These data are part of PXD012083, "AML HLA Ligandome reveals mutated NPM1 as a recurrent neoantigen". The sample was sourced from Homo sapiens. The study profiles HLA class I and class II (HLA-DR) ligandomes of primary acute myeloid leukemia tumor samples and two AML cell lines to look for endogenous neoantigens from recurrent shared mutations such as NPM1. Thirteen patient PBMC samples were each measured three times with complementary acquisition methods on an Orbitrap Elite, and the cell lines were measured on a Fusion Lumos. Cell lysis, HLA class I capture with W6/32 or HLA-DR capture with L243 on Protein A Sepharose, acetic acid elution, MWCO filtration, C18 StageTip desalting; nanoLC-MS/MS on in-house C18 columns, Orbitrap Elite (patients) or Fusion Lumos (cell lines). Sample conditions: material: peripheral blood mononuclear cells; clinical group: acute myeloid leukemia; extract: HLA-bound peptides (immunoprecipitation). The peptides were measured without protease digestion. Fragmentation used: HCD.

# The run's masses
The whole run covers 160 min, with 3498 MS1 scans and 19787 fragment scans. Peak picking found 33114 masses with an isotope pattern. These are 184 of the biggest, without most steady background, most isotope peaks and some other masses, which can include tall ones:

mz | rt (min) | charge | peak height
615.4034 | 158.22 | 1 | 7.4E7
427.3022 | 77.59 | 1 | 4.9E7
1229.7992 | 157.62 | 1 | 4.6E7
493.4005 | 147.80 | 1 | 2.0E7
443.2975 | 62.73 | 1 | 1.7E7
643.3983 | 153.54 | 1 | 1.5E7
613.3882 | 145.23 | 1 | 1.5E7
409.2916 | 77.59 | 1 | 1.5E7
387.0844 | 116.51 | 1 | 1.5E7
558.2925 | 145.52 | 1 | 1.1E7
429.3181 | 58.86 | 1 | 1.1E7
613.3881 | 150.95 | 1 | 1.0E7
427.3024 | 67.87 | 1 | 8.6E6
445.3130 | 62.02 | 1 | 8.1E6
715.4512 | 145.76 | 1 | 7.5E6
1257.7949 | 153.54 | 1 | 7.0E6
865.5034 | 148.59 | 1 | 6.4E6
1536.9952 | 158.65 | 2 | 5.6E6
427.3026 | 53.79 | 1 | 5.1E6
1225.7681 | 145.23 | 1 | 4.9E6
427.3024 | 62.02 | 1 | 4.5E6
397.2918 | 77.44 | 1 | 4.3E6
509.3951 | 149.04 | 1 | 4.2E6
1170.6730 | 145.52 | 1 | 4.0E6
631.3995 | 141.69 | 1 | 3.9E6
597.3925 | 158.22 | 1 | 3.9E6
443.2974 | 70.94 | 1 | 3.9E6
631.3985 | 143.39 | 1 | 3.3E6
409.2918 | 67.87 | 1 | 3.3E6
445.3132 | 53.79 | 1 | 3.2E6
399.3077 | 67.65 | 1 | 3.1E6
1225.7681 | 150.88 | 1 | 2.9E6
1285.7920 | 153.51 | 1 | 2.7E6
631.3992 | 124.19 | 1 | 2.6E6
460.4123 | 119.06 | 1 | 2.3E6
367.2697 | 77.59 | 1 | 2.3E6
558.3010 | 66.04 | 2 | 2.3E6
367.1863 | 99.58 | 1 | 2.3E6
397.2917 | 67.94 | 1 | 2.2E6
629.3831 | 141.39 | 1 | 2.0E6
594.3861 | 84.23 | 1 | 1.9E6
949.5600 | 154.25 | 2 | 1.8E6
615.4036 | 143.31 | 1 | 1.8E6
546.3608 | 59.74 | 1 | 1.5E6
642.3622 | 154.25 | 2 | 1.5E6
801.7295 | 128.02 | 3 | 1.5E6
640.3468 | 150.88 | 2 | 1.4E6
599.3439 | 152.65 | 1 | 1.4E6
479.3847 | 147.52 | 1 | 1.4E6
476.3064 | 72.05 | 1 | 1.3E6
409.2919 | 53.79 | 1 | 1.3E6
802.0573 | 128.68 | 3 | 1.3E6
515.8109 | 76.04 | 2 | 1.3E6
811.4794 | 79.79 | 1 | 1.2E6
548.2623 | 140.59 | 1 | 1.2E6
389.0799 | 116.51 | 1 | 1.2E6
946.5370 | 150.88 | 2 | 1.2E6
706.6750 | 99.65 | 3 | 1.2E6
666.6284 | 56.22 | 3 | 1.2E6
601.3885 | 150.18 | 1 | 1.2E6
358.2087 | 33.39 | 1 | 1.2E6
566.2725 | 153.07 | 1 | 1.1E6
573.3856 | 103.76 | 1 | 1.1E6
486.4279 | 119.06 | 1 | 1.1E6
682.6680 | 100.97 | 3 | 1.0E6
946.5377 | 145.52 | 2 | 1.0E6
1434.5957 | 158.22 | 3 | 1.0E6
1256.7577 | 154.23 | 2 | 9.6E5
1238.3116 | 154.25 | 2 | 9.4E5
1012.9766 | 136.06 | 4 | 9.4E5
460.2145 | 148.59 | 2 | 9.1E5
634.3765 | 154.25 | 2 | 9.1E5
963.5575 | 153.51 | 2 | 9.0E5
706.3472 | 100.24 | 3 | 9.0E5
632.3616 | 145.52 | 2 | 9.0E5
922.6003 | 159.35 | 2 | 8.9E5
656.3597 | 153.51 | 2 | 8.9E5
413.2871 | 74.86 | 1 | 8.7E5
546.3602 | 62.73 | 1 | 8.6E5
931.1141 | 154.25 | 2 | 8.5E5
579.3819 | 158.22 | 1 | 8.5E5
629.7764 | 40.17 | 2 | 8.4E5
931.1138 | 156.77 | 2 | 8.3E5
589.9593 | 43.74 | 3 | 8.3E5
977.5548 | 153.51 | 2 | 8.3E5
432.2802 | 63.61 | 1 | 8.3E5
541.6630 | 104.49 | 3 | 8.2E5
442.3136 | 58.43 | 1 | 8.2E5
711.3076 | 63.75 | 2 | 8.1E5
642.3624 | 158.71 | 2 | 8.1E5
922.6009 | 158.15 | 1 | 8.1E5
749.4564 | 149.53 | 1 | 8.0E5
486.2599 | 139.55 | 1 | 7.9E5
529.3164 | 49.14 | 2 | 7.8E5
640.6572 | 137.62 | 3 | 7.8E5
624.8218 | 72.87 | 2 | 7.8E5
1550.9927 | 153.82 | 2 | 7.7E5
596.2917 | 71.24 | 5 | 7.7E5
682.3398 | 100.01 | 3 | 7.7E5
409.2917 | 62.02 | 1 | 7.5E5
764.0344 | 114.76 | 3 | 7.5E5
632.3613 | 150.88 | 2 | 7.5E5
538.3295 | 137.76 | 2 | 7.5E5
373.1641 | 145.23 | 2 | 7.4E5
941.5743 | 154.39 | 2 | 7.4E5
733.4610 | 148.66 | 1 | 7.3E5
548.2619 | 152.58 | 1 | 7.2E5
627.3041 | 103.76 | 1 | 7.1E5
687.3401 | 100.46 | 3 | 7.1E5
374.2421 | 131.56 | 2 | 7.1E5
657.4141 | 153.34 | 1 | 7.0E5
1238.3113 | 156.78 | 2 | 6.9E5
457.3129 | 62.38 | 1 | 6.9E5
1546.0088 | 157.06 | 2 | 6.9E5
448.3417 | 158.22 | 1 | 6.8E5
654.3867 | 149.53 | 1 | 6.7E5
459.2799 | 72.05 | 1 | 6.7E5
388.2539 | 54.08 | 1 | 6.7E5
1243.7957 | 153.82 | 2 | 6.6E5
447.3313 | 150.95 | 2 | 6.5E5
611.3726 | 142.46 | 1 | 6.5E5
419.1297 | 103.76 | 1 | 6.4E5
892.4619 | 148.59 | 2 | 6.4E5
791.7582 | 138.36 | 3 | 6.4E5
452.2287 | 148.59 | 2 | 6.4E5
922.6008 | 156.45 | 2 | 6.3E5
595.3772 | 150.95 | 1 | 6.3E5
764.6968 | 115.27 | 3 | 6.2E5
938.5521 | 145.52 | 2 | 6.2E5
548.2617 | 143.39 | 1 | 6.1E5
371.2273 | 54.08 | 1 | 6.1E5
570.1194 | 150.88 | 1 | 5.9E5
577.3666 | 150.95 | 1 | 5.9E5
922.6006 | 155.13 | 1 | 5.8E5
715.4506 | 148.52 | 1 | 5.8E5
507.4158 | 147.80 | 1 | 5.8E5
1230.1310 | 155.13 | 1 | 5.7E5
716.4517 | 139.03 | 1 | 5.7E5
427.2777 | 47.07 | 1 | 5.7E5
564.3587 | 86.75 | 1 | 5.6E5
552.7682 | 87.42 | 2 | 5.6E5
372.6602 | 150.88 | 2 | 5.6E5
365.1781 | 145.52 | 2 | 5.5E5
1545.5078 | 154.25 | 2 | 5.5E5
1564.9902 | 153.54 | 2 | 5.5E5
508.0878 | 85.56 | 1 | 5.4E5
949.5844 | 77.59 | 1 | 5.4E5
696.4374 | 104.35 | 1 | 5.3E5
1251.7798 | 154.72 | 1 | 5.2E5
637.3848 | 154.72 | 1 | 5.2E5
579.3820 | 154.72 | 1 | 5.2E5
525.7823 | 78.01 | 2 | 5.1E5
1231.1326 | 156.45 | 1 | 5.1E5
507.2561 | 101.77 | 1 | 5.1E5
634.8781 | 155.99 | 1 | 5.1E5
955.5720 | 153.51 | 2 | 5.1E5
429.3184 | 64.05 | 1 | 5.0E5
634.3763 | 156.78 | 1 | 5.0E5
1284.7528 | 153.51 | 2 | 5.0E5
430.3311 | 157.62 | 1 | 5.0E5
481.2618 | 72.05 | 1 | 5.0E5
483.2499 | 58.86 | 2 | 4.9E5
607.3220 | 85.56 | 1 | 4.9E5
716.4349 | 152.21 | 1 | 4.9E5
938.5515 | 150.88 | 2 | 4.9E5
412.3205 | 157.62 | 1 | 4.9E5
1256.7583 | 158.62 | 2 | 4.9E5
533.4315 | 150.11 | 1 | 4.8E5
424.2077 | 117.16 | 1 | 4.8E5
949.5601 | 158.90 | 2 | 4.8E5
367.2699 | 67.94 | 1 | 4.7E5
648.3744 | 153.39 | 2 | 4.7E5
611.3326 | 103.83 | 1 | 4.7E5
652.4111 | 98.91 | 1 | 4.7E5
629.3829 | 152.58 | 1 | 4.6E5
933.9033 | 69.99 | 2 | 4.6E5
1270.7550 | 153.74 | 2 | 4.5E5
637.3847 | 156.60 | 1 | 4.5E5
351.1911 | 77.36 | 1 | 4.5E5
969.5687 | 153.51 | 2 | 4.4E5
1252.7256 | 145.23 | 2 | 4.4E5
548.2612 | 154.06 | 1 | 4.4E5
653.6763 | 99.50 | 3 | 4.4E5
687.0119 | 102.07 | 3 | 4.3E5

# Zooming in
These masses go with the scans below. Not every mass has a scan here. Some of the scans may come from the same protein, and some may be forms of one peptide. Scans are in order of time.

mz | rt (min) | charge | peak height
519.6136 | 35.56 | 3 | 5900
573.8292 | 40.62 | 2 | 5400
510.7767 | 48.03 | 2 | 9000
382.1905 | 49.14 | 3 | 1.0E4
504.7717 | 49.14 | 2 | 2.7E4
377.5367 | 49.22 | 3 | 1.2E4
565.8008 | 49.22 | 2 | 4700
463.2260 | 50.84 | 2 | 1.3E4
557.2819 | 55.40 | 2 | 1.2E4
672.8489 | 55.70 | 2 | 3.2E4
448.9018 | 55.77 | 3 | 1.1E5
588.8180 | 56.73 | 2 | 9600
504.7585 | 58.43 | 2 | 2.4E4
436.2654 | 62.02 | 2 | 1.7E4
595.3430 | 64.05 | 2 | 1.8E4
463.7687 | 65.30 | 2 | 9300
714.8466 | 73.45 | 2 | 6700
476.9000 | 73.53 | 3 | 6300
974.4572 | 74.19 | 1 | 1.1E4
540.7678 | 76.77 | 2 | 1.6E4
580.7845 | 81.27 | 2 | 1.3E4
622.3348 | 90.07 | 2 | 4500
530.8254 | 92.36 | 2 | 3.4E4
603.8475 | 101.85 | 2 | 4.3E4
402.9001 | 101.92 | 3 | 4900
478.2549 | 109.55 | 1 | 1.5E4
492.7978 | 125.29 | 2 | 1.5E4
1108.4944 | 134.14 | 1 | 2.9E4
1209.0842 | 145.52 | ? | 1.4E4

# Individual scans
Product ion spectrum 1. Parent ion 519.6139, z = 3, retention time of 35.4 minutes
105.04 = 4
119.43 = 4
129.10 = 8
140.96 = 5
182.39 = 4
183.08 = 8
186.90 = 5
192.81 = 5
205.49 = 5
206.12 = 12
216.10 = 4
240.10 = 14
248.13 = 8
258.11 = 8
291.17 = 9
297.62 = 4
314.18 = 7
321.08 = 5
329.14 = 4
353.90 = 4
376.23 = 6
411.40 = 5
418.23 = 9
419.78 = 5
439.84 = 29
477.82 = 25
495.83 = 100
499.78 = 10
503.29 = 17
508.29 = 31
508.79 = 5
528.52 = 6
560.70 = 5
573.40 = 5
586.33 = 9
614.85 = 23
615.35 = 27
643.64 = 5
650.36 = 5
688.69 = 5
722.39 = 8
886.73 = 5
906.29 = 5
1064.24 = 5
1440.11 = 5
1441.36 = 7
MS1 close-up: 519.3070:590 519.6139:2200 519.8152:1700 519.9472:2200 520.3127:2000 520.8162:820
First choice: (+42.01)-ASGAGGVGGGGGGKIRTR
Confidence in the match: highly likely, 90%
Runners-up: -
Matched peaks:
183.08	b2-H2O
216.10	SGA internal
240.10	b3-H2O
258.11	b3
329.14	b4
499.78	y11-NH3^2
508.29	y11^2
586.33	y13^2
614.85	y14^2
615.35	y14^2 isotope
650.36	y15^2
722.39	y17^2

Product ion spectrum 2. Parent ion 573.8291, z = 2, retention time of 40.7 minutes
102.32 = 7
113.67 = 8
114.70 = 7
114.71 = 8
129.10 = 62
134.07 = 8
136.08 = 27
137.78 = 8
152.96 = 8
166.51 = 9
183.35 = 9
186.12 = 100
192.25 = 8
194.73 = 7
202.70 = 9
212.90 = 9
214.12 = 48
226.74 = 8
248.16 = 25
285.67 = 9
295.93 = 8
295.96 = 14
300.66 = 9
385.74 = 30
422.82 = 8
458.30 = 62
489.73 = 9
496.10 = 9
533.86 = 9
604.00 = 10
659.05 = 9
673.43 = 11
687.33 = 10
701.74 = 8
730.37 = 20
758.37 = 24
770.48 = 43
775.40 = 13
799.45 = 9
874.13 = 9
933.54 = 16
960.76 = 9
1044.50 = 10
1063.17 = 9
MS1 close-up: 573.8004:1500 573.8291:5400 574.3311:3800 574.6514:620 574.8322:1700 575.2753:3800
First choice: NVYPSKPLTK
Confidence in the match: almost certain, 99%
Runners-up: -
Matched peaks:
129.10	y1-H2O
136.08	Y immonium
186.12	a2
214.12	b2
248.16	y2
385.74	y7^2
458.30	y4
673.43	y6
770.48	y7
933.54	y8

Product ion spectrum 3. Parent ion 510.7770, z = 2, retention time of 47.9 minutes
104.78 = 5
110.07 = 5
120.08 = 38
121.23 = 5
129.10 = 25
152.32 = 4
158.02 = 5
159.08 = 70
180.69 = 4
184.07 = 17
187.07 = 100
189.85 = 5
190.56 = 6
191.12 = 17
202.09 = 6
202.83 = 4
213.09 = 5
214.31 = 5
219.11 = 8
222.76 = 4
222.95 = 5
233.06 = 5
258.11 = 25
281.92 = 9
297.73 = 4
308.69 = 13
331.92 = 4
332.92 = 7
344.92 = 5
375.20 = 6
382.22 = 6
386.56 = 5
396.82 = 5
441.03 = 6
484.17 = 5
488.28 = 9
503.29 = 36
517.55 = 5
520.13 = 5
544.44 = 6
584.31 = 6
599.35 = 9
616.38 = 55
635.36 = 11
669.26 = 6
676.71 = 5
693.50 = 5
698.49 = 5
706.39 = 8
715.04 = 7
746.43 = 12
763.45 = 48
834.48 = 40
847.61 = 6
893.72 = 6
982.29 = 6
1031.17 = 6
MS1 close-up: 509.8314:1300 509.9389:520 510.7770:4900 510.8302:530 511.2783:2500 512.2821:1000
First choice: DAAFLAREK
Confidence in the match: almost certain, 99%
Runners-up: -
Matched peaks:
120.08	F immonium
129.10	y1-H2O
159.08	a2
187.07	b2
191.12	AF-CO internal
219.11	AF internal
258.11	b3
308.69	y5^2
503.29	y4
599.35	y5-NH3
616.38	y5
746.43	y6-NH3
763.45	y6
834.48	y7

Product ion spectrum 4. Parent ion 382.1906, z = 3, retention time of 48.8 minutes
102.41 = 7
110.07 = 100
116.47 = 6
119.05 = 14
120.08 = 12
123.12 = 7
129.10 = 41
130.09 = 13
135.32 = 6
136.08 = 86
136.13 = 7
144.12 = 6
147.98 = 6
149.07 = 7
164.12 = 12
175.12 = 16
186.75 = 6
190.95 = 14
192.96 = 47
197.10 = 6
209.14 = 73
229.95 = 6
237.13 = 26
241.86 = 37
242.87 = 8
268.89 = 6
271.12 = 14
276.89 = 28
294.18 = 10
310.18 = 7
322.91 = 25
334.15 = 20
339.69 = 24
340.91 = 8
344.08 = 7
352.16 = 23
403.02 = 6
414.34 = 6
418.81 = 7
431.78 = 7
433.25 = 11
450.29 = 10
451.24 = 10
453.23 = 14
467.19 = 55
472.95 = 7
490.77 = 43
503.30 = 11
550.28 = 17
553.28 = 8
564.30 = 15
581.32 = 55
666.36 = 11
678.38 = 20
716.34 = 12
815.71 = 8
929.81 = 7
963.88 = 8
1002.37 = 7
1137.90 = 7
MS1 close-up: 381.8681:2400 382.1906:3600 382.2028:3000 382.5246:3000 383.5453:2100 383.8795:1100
First choice: HVDDPMRFK
Confidence in the match: almost certain, 99%
Runners-up: -
Matched peaks:
110.07	H immonium
120.08	F immonium
129.10	y1-H2O
130.09	y1-NH3
209.14	a2
237.13	b2
294.18	y2
334.15	b3-H2O
339.69	y5^2
352.16	b3
433.25	y3-NH3
450.29	y3
467.19	b4
564.30	y4-NH3
581.32	y4
678.38	y5

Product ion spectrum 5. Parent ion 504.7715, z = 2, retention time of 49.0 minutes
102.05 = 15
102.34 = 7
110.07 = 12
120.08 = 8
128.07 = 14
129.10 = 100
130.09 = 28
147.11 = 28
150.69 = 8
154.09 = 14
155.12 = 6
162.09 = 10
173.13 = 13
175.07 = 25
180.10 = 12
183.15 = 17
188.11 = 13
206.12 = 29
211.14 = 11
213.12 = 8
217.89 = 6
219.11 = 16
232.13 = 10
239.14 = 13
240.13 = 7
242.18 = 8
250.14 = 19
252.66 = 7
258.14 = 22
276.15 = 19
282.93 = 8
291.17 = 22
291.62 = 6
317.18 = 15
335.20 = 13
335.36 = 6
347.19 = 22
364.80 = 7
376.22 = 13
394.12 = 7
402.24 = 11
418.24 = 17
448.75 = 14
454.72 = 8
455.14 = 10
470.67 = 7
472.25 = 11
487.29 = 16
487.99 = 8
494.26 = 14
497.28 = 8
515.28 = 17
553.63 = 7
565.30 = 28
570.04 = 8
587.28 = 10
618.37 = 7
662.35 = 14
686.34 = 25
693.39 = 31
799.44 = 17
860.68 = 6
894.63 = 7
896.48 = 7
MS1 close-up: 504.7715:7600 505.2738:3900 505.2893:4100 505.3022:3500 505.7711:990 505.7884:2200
First choice: DSIKAFAEK
Confidence in the match: almost certain, 99%
Runners-up: -
Matched peaks:
102.05	E immonium
120.08	F immonium
129.10	y1-H2O
130.09	y1-NH3
147.11	y1
175.07	a2
258.14	b5^2
276.15	y2
347.19	y3
418.24	KAFA internal
487.29	a5
494.26	y4
497.28	b5-H2O
515.28	b5
565.30	y5
662.35	b6
693.39	y6

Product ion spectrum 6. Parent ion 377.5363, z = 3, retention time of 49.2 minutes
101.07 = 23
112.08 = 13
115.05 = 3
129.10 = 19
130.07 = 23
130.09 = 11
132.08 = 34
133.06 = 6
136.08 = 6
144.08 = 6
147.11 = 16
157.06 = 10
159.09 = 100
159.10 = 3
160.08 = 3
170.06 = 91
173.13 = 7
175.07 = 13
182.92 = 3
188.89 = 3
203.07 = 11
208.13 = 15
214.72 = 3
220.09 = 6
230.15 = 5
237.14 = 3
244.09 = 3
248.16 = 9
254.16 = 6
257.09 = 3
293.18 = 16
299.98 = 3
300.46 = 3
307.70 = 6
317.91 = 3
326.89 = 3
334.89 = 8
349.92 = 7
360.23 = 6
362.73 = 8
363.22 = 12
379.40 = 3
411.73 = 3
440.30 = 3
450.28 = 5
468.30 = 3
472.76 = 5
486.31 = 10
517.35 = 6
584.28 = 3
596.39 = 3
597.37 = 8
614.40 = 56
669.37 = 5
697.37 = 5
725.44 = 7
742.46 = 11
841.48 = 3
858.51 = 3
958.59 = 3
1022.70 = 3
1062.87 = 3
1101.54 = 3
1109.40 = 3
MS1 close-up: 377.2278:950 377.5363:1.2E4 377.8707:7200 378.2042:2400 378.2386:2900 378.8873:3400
First choice: WSDQPRITK
Confidence in the match: almost certain, 99%
Runners-up: -
Matched peaks:
101.07	Q immonium
129.10	y1-H2O
130.09	y1-NH3
147.11	y1
159.09	W immonium
230.15	y2-H2O
248.16	y2
307.70	y5^2
362.73	y6-H2O^2
363.22	y6-NH3^2
472.76	y8^2
517.35	y4
596.39	y5-H2O
597.37	y5-NH3
614.40	y5
725.44	y6-NH3
742.46	y6

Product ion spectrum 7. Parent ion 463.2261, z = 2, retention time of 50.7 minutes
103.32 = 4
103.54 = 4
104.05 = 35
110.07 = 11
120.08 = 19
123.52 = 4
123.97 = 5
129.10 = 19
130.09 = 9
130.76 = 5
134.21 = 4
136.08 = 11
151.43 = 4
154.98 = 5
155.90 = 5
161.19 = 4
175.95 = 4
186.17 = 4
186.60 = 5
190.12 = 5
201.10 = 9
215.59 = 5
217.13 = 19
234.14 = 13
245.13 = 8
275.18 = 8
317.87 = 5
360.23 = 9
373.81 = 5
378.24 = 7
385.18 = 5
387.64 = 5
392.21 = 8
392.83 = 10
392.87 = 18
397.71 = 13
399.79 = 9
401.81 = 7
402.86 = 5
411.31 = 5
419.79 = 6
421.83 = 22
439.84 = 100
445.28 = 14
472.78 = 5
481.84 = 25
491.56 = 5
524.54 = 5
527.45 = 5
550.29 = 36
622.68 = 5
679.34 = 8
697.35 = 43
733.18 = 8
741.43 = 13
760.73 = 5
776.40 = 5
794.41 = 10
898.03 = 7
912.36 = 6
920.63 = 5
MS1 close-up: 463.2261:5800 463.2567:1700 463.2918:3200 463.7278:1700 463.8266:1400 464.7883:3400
First choice: MPFGTGTSK
Confidence in the match: almost certain, 99%
Runners-up: -
Matched peaks:
104.05	M immonium
120.08	F immonium
129.10	y1-H2O
130.09	y1-NH3
201.10	a2
234.14	y2
392.21	y4
397.71	y8^2
550.29	y6
679.34	y7-H2O
697.35	y7

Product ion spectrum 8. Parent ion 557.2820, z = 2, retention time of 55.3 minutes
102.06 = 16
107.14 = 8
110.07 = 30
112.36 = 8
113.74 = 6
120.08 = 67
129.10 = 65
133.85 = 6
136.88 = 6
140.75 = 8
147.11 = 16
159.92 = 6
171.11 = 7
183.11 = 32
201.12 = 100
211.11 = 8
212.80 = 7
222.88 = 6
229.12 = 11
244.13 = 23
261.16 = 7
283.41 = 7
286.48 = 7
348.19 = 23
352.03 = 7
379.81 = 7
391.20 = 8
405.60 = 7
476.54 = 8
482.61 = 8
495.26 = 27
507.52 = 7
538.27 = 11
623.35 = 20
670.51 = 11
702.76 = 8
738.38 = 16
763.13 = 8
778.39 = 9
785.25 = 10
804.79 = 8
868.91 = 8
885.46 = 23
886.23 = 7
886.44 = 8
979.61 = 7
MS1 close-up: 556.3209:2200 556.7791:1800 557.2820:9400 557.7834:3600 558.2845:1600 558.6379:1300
First choice: EVFDKFSNK
Confidence in the match: almost certain, 99%
Runners-up: -
Matched peaks:
102.06	a1
120.08	F immonium
129.10	y1-H2O
147.11	y1
201.12	a2
211.11	b2-H2O
229.12	b2
244.13	y2-NH3
261.16	y2
348.19	y3
495.26	y4
538.27	FDKF internal
623.35	y5
738.38	y6
885.46	y7

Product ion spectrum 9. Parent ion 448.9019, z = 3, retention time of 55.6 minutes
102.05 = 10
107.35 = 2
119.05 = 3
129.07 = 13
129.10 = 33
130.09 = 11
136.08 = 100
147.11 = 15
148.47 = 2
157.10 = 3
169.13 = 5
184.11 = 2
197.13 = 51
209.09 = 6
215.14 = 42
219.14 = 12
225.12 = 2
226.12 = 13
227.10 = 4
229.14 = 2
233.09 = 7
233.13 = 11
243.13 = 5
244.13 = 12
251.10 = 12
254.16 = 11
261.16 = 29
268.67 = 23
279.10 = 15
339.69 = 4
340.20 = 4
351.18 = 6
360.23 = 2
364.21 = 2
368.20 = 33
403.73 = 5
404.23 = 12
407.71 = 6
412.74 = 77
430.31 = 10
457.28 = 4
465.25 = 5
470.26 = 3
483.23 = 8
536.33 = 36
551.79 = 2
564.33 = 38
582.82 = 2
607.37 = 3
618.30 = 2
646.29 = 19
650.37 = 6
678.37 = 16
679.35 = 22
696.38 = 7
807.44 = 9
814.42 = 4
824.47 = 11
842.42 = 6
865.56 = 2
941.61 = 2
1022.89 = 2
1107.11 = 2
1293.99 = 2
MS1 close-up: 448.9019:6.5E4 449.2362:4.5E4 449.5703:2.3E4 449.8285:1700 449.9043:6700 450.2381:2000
First choice: EIYDPRNPVNK
Confidence in the match: almost certain, 99%
Runners-up: -
Matched peaks:
102.05	a1
129.10	y1-H2O
130.09	y1-NH3
136.08	Y immonium
147.11	y1
169.13	PV-CO internal
197.13	PV internal
215.14	a2
225.12	b2-H2O
229.14	y4^2
243.13	b2
244.13	y2-NH3
251.10	YD-CO internal
254.16	PR internal
261.16	y2
279.10	YD internal
360.23	y3
364.21	y6^2
368.20	PRN internal
404.23	y7-NH3^2
412.74	y7^2
457.28	y4
465.25	PRNP internal
470.26	y8^2
551.79	y9^2
564.33	PRNPV internal
678.37	PRNPVN internal
807.44	y7-NH3
824.47	y7

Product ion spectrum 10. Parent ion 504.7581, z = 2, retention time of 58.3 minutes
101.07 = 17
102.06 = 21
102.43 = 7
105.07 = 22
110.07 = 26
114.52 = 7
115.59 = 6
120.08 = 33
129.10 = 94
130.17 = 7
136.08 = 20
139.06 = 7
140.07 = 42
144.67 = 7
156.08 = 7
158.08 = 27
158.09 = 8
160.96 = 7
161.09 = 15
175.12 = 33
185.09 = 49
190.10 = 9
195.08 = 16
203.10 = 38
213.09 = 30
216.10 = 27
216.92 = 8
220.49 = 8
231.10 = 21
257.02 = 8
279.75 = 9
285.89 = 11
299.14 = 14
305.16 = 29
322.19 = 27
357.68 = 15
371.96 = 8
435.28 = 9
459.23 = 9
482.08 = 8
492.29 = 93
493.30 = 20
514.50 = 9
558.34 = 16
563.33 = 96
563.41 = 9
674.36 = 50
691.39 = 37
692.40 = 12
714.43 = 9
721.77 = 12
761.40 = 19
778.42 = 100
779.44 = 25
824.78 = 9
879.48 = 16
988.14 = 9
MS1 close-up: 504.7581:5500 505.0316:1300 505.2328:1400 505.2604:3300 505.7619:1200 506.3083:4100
First choice: ETSQAGLFR
Confidence in the match: almost certain, 99%
Runners-up: -
Matched peaks:
101.07	Q immonium
102.06	a1
120.08	F immonium
158.09	y1-NH3
175.12	y1
203.10	a2
213.09	b2-H2O
216.10	SQ internal
231.10	b2
305.16	y2-NH3
322.19	y2
435.28	y3
492.29	y4
563.33	y5
674.36	y6-NH3
691.39	y6
761.40	y7-NH3
778.42	y7
879.48	y8

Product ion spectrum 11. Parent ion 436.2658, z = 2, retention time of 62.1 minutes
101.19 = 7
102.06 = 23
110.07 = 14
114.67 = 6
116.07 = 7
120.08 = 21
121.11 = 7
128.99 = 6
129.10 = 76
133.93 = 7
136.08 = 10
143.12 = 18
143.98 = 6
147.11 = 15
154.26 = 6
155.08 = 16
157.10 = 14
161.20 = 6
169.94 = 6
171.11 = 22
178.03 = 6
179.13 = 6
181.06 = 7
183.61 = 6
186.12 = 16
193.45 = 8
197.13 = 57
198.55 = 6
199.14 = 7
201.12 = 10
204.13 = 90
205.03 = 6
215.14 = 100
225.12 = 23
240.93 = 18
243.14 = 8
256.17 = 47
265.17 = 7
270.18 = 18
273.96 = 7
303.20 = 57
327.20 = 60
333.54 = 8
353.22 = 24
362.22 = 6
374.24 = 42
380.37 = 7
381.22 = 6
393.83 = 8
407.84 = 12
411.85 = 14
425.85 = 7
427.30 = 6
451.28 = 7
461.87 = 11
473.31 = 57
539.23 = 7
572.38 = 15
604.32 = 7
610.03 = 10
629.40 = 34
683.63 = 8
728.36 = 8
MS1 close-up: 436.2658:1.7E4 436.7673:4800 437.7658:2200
First choice: ELGVVAVGK
Confidence in the match: almost certain, 99%
Runners-up: -
Matched peaks:
102.06	a1
129.10	y1-H2O
143.12	LG-CO internal
147.11	y1
157.10	GV internal
171.11	LG internal
186.12	y2-H2O
199.14	VV internal
204.13	y2
215.14	a2
225.12	b2-H2O
243.14	b2
256.17	GVV internal
270.18	LGV internal
303.20	y3
327.20	GVVA internal
374.24	y4
381.22	b4-H2O
473.31	y5
572.38	y6
629.40	y7

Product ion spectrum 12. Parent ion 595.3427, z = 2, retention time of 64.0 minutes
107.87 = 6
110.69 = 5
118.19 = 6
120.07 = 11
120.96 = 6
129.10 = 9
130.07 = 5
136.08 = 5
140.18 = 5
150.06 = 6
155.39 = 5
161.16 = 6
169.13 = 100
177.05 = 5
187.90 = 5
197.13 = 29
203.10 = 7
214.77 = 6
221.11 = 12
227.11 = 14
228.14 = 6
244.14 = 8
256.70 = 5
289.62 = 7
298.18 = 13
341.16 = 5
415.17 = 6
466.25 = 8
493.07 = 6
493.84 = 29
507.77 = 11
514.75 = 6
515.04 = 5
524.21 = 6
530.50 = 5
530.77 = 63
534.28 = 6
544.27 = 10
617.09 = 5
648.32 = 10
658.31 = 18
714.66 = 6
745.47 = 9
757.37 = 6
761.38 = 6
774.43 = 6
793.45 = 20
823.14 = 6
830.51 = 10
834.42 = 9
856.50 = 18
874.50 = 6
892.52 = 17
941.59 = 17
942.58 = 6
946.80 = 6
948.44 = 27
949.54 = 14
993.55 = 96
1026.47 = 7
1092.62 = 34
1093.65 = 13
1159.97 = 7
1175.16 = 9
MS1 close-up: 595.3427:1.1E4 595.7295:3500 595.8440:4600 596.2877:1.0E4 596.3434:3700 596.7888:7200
First choice: PVTVTRTTITT
Confidence in the match: almost certain, 99%
Runners-up: -
Matched peaks:
120.07	y1
169.13	a2
197.13	b2
203.10	y2-H2O
221.11	y2
298.18	b3
793.45	y7
856.50	b8
874.50	y8-H2O
892.52	y8
993.55	y9
1092.62	y10
Likely also present: SRNWNVREM/2 at m/z 596.29, with y1 150.06, b2 244.14, b4 544.27, y5 648.32, b5 658.31, y7 948.44

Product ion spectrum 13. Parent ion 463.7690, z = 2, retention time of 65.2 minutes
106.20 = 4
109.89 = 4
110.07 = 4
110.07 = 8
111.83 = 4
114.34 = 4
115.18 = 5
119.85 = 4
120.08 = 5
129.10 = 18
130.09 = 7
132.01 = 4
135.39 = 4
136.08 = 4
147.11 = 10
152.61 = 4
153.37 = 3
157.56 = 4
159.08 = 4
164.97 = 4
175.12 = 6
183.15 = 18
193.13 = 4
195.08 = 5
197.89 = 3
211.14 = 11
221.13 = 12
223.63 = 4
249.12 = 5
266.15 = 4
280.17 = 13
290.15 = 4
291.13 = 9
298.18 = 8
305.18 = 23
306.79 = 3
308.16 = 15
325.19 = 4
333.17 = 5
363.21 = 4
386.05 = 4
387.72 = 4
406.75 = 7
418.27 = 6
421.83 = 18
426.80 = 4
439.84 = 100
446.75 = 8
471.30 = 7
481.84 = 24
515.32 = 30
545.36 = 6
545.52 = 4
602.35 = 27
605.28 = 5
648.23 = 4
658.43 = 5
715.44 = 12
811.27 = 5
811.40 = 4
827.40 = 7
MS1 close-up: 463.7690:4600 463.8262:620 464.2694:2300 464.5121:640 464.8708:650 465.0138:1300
First choice: NPLSPLSAK
Confidence in the match: almost certain, 99%
Runners-up: -
Matched peaks:
129.10	y1-H2O
130.09	y1-NH3
147.11	y1
195.08	b2-NH3
280.17	PLS-H2O internal
298.18	PLS internal
305.18	y3
308.16	b3-NH3
325.19	b3
406.75	y8^2
418.27	y4
515.32	y5
602.35	y6
715.44	y7

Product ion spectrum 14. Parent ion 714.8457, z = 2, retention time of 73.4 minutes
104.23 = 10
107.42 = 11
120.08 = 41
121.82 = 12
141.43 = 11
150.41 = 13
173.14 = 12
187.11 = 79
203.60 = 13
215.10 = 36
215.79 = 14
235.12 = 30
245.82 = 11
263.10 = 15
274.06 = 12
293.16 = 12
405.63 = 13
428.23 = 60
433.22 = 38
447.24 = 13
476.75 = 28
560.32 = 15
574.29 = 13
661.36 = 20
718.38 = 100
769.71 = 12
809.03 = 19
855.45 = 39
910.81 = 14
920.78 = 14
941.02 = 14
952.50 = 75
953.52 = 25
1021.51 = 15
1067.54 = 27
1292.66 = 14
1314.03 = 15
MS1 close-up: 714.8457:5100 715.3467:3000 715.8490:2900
First choice: DVFDPHGTLSGGAR
Confidence in the match: almost certain, 99%
Runners-up: -
Matched peaks:
120.08	F immonium
187.11	a2
215.10	b2
235.12	PH internal
263.10	FD internal
428.23	y9^2
447.24	y5
476.75	y10^2
560.32	y6
661.36	y7
718.38	y8
855.45	y9
952.50	y10
1067.54	y11

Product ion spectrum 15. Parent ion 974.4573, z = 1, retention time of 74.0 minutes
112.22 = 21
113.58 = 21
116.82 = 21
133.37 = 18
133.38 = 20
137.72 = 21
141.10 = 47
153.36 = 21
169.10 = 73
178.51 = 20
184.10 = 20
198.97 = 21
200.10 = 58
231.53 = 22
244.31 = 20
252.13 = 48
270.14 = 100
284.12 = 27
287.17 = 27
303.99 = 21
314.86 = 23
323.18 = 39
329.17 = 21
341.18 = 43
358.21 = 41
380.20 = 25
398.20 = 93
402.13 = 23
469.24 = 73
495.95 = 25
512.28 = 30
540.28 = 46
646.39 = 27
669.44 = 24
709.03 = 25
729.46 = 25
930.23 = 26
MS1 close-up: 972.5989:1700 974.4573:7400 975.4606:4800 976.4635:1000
First choice: APTAQATEW
Confidence in the match: almost certain, 98%
Runners-up: -
Matched peaks:
141.10	a2
169.10	b2
270.14	b3
323.18	b4-H2O
341.18	b4
398.20	PTAQ internal
469.24	b5
512.28	a6
540.28	b6

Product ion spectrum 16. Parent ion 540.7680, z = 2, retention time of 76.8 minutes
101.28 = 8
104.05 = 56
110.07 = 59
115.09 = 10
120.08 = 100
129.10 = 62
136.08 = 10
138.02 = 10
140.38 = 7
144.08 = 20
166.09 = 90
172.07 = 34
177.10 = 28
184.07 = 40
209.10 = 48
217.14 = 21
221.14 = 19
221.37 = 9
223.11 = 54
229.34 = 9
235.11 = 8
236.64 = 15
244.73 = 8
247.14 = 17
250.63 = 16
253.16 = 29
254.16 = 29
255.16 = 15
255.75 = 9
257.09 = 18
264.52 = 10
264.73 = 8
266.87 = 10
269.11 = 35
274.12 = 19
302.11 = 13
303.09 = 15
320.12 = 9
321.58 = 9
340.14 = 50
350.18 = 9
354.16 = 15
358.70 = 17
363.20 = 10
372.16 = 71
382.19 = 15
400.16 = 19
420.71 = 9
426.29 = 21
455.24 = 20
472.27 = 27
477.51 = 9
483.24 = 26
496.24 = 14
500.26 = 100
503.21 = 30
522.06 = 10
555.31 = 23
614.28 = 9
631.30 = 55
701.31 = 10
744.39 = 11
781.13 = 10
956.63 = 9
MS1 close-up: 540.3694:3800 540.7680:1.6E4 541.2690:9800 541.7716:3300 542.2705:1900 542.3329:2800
First choice: KYAHMINGF
Confidence in the match: almost certain, 99%
Runners-up: -
Matched peaks:
104.05	M immonium
110.07	H immonium
120.08	F immonium
136.08	Y immonium
166.09	y1
223.11	y2
250.63	b4^2
320.12	y3-NH3
340.14	AHM internal
363.20	b3
372.16	YAH internal
382.19	HMI internal
420.71	b7-H2O^2
472.27	a4
483.24	b4-NH3
500.26	b4
503.21	YAHM internal
614.28	b5-NH3
631.30	b5
701.31	y6-NH3
744.39	b6

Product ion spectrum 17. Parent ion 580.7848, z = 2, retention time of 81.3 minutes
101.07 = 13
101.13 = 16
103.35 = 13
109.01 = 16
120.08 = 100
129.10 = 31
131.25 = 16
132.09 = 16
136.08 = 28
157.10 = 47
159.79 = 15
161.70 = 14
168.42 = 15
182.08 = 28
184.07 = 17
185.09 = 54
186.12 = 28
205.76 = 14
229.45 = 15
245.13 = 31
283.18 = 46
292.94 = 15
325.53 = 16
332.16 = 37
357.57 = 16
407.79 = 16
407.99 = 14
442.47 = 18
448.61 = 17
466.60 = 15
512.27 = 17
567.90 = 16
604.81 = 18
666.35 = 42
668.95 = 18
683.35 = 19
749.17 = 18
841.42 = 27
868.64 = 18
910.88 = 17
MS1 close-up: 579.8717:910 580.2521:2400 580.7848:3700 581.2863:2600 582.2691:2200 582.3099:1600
First choice: SPFYPGKTTY
Confidence in the match: almost certain, 98%
Runners-up: -
Matched peaks:
120.08	F immonium
136.08	Y immonium
157.10	a2
182.08	y1
185.09	b2
283.18	PGK internal
332.16	b3
512.27	y4
666.35	y6

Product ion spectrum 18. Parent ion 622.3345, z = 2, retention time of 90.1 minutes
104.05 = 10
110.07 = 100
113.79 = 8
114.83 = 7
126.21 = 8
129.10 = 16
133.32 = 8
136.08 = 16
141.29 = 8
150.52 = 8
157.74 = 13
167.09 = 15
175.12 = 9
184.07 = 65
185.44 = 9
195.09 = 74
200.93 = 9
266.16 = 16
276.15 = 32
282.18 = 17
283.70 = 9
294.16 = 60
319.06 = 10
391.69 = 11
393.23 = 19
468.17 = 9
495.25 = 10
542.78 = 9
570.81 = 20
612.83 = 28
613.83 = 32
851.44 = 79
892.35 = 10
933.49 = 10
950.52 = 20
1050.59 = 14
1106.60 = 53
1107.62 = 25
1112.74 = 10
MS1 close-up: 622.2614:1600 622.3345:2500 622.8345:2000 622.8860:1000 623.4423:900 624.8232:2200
First choice: HGVVPLATYMR
Confidence in the match: highly likely, 95%
Runners-up: -
Matched peaks:
104.05	M immonium
110.07	H immonium
136.08	Y immonium
167.09	a2
175.12	y1
195.09	b2
266.16	a3
276.15	b3-H2O
282.18	PLA internal
294.16	b3
393.23	b4
613.83	precursor-NH3^2
851.44	y7
933.49	y8-NH3
950.52	y8
1106.60	y10

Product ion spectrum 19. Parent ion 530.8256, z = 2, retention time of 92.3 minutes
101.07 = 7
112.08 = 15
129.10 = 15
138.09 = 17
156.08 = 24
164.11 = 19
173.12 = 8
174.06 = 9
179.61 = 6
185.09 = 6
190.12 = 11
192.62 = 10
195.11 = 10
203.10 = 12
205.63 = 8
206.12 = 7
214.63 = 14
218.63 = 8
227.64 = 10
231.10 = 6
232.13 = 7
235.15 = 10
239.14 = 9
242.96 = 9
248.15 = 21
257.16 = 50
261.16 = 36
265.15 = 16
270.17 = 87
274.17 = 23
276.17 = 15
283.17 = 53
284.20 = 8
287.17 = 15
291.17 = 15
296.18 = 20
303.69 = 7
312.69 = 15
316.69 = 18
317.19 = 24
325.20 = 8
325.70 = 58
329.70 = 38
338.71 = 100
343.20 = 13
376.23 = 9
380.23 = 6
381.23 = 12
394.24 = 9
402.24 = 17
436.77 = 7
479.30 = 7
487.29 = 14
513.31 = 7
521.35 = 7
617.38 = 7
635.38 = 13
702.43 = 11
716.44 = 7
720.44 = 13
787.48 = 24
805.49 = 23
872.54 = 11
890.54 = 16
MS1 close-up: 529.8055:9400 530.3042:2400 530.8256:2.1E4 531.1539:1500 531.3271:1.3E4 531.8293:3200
First choice: unidentified

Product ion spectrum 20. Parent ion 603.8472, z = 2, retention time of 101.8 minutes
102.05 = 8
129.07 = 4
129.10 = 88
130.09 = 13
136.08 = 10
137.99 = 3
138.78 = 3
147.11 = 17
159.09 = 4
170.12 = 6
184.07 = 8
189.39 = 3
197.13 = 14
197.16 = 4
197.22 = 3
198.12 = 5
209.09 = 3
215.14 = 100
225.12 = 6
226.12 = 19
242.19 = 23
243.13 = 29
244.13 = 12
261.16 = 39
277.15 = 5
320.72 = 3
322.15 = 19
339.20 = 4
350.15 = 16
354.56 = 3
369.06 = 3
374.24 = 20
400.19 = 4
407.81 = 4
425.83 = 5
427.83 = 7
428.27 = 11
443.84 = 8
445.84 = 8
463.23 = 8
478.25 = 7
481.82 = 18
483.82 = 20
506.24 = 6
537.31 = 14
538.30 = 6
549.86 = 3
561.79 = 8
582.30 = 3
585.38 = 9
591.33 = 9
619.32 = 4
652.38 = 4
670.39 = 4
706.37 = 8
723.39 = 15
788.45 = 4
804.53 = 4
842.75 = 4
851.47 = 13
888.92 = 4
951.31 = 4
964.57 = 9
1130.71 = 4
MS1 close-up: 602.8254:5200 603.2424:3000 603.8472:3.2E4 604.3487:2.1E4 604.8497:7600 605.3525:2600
First choice: EILKWYLNK
Confidence in the match: almost certain, 99%
Runners-up: -
Matched peaks:
102.05	a1
129.10	y1-H2O
130.09	y1-NH3
136.08	Y immonium
147.11	y1
159.09	W immonium
215.14	a2
225.12	b2-H2O
242.19	LK internal
243.13	b2
244.13	y2-NH3
261.16	y2
277.15	YL internal
322.15	WY-CO internal
350.15	WY internal
374.24	y3
428.27	LKW internal
463.23	WYL internal
478.25	KWY internal
537.31	y4
591.33	LKWY internal
652.38	b5-H2O
670.39	b5
706.37	y5-NH3
723.39	y5
851.47	y6
964.57	y7

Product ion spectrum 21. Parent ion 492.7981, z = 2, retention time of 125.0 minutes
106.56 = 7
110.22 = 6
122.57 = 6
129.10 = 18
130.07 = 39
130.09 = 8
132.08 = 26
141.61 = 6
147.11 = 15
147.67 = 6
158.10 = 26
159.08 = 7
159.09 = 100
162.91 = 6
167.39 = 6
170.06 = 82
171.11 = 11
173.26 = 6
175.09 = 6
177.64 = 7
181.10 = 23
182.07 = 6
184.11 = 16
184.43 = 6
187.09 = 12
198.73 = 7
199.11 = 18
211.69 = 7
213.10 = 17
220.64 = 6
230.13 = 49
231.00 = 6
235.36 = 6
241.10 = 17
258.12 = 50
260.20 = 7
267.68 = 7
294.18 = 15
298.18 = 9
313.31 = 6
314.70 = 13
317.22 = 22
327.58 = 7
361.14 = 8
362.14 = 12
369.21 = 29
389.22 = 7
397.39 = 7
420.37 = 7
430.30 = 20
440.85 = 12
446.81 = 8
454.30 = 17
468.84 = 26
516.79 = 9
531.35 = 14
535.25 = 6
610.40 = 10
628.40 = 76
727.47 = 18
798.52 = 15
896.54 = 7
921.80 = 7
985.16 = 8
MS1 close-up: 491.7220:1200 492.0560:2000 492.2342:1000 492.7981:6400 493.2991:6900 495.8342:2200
First choice: WAVPTLGLK
Confidence in the match: almost certain, 99%
Runners-up: -
Matched peaks:
129.10	y1-H2O
130.09	y1-NH3
147.11	y1
159.09	W immonium
230.13	a2
258.12	b2
260.20	y2
298.18	VPT internal
314.70	y6^2
317.22	y3
369.21	AVPT internal
430.30	y4
531.35	y5
610.40	y6-H2O
628.40	y6
727.47	y7

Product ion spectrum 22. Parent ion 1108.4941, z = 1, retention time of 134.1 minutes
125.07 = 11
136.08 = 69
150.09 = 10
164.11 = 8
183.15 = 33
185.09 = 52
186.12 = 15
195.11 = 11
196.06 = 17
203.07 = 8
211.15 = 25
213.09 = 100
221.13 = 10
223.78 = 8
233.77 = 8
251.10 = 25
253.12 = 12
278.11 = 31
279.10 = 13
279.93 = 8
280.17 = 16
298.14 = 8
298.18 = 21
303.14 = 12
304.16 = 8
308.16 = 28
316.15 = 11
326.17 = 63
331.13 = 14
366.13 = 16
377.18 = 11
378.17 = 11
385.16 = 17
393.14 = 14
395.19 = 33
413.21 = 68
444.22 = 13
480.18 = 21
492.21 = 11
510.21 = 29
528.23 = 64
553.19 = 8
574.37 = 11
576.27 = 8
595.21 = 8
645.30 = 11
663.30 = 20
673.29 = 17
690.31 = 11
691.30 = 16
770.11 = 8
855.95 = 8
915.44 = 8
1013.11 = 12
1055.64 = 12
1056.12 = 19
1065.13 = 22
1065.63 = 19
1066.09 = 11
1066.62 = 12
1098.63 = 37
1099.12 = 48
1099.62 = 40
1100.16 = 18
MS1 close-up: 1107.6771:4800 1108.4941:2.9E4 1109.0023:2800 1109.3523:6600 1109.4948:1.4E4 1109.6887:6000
First choice: DPLSDYNVW
Confidence in the match: almost certain, 99%
Runners-up: -
Matched peaks:
136.08	Y immonium
183.15	PL-CO internal
185.09	a2
203.07	SD internal
211.15	PL internal
213.09	b2
251.10	DY-CO internal
278.11	YN internal
279.10	DY internal
298.14	LSD-H2O internal
298.18	a3
304.16	y2
316.15	LSD internal
326.17	b3
366.13	SDY internal
377.18	YNV internal
393.14	DYN internal
395.19	b4-H2O
413.21	b4
480.18	SDYN internal
492.21	DYNV internal
510.21	b5-H2O
528.23	b5
576.27	PLSDY internal
663.30	a6
673.29	b6-H2O
690.31	PLSDYN internal
691.30	b6

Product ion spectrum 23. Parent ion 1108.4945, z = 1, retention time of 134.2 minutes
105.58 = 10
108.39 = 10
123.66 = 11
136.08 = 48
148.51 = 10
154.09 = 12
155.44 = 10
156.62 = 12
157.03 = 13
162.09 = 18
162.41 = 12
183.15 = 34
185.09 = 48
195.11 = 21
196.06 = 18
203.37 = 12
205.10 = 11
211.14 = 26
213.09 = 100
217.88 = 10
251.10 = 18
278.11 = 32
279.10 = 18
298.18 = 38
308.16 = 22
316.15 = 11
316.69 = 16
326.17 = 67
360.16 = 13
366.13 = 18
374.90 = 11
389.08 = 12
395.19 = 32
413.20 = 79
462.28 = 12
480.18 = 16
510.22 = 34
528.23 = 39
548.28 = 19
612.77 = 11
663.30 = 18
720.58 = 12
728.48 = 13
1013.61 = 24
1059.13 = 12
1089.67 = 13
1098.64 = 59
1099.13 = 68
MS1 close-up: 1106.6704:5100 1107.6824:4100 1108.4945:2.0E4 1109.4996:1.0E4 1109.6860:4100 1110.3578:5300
The same precursor as scan 22 and at about the same time. Recurring here: that scan's b2, b3, b4 and b5.
First choice: DPLSDYNVW
Confidence in the match: almost certain, 99%
Runners-up: -
Matched peaks:
136.08	Y immonium
183.15	PL-CO internal
185.09	a2
205.10	y1
211.14	PL internal
213.09	b2
251.10	DY-CO internal
278.11	YN internal
279.10	DY internal
298.18	a3
316.15	LSD internal
326.17	b3
366.13	SDY internal
395.19	b4-H2O
413.20	b4
510.22	b5-H2O
528.23	b5

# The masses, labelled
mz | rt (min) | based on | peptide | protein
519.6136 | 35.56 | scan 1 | (+42.01)-ASGAGGVGGGGGGKIRTR | NUP153
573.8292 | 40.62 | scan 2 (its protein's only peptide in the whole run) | NVYPSKPLTK | HERPUD2 (rests on one peptide)
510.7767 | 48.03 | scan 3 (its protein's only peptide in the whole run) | DAAFLAREK | ERLIN1 (or a close relative) (rests on one peptide)
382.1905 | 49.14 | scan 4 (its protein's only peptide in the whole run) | HVDDPMRFK | FBXO31 (rests on one peptide)
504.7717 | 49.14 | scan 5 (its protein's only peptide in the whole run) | DSIKAFAEK | SPC25 (rests on one peptide)
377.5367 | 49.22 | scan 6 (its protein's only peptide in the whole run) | WSDQPRITK | RSBN1 (rests on one peptide)
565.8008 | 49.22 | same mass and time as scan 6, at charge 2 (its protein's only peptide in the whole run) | WSDQPRITK | RSBN1 (rests on one peptide)
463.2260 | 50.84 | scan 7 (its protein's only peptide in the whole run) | MPFGTGTSK | CYP7B1 (rests on one peptide)
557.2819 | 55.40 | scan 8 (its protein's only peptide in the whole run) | EVFDKFSNK | NUP210 (rests on one peptide)
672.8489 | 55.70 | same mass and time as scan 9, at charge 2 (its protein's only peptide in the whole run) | EIYDPRNPVNK | CWC27 (rests on one peptide)
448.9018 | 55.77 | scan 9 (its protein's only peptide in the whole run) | EIYDPRNPVNK | CWC27 (rests on one peptide)
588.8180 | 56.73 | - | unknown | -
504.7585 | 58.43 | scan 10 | ETSQAGLFR | POLE
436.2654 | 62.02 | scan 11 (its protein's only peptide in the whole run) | ELGVVAVGK | APOBR (rests on one peptide)
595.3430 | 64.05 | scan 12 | PVTVTRTTITT | MYADM
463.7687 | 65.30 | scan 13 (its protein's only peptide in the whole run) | NPLSPLSAK | PHRF1 (rests on one peptide)
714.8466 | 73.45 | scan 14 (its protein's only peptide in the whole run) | DVFDPHGTLSGGAR | SMC2 (rests on one peptide)
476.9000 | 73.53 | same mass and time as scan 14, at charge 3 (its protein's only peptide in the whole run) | DVFDPHGTLSGGAR | SMC2 (rests on one peptide)
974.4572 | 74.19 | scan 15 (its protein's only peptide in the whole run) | APTAQATEW | RPSA2 (or a close relative) (rests on one peptide)
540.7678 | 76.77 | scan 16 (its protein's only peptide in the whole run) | KYAHMINGF | ADSS2 (rests on one peptide)
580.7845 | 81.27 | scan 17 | SPFYPGKTTY | NUP153
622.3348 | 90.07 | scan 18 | HGVVPLATYMR | RPL21
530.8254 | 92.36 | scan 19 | unknown | -
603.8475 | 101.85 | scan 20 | EILKWYLNK | YME1L1
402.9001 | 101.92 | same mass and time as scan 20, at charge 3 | EILKWYLNK | YME1L1
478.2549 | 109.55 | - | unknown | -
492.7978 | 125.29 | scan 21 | WAVPTLGLK | MT-CO2
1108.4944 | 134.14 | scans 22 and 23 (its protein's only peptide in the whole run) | DPLSDYNVW | NCSTN (rests on one peptide)
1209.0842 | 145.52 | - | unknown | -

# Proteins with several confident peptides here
- Scans 1 and 17: 2 peptides of Nuclear pore complex protein Nup153 (NUP153, P49790). These scans cover residues 2-19 and 257-266 of its 1475 residues.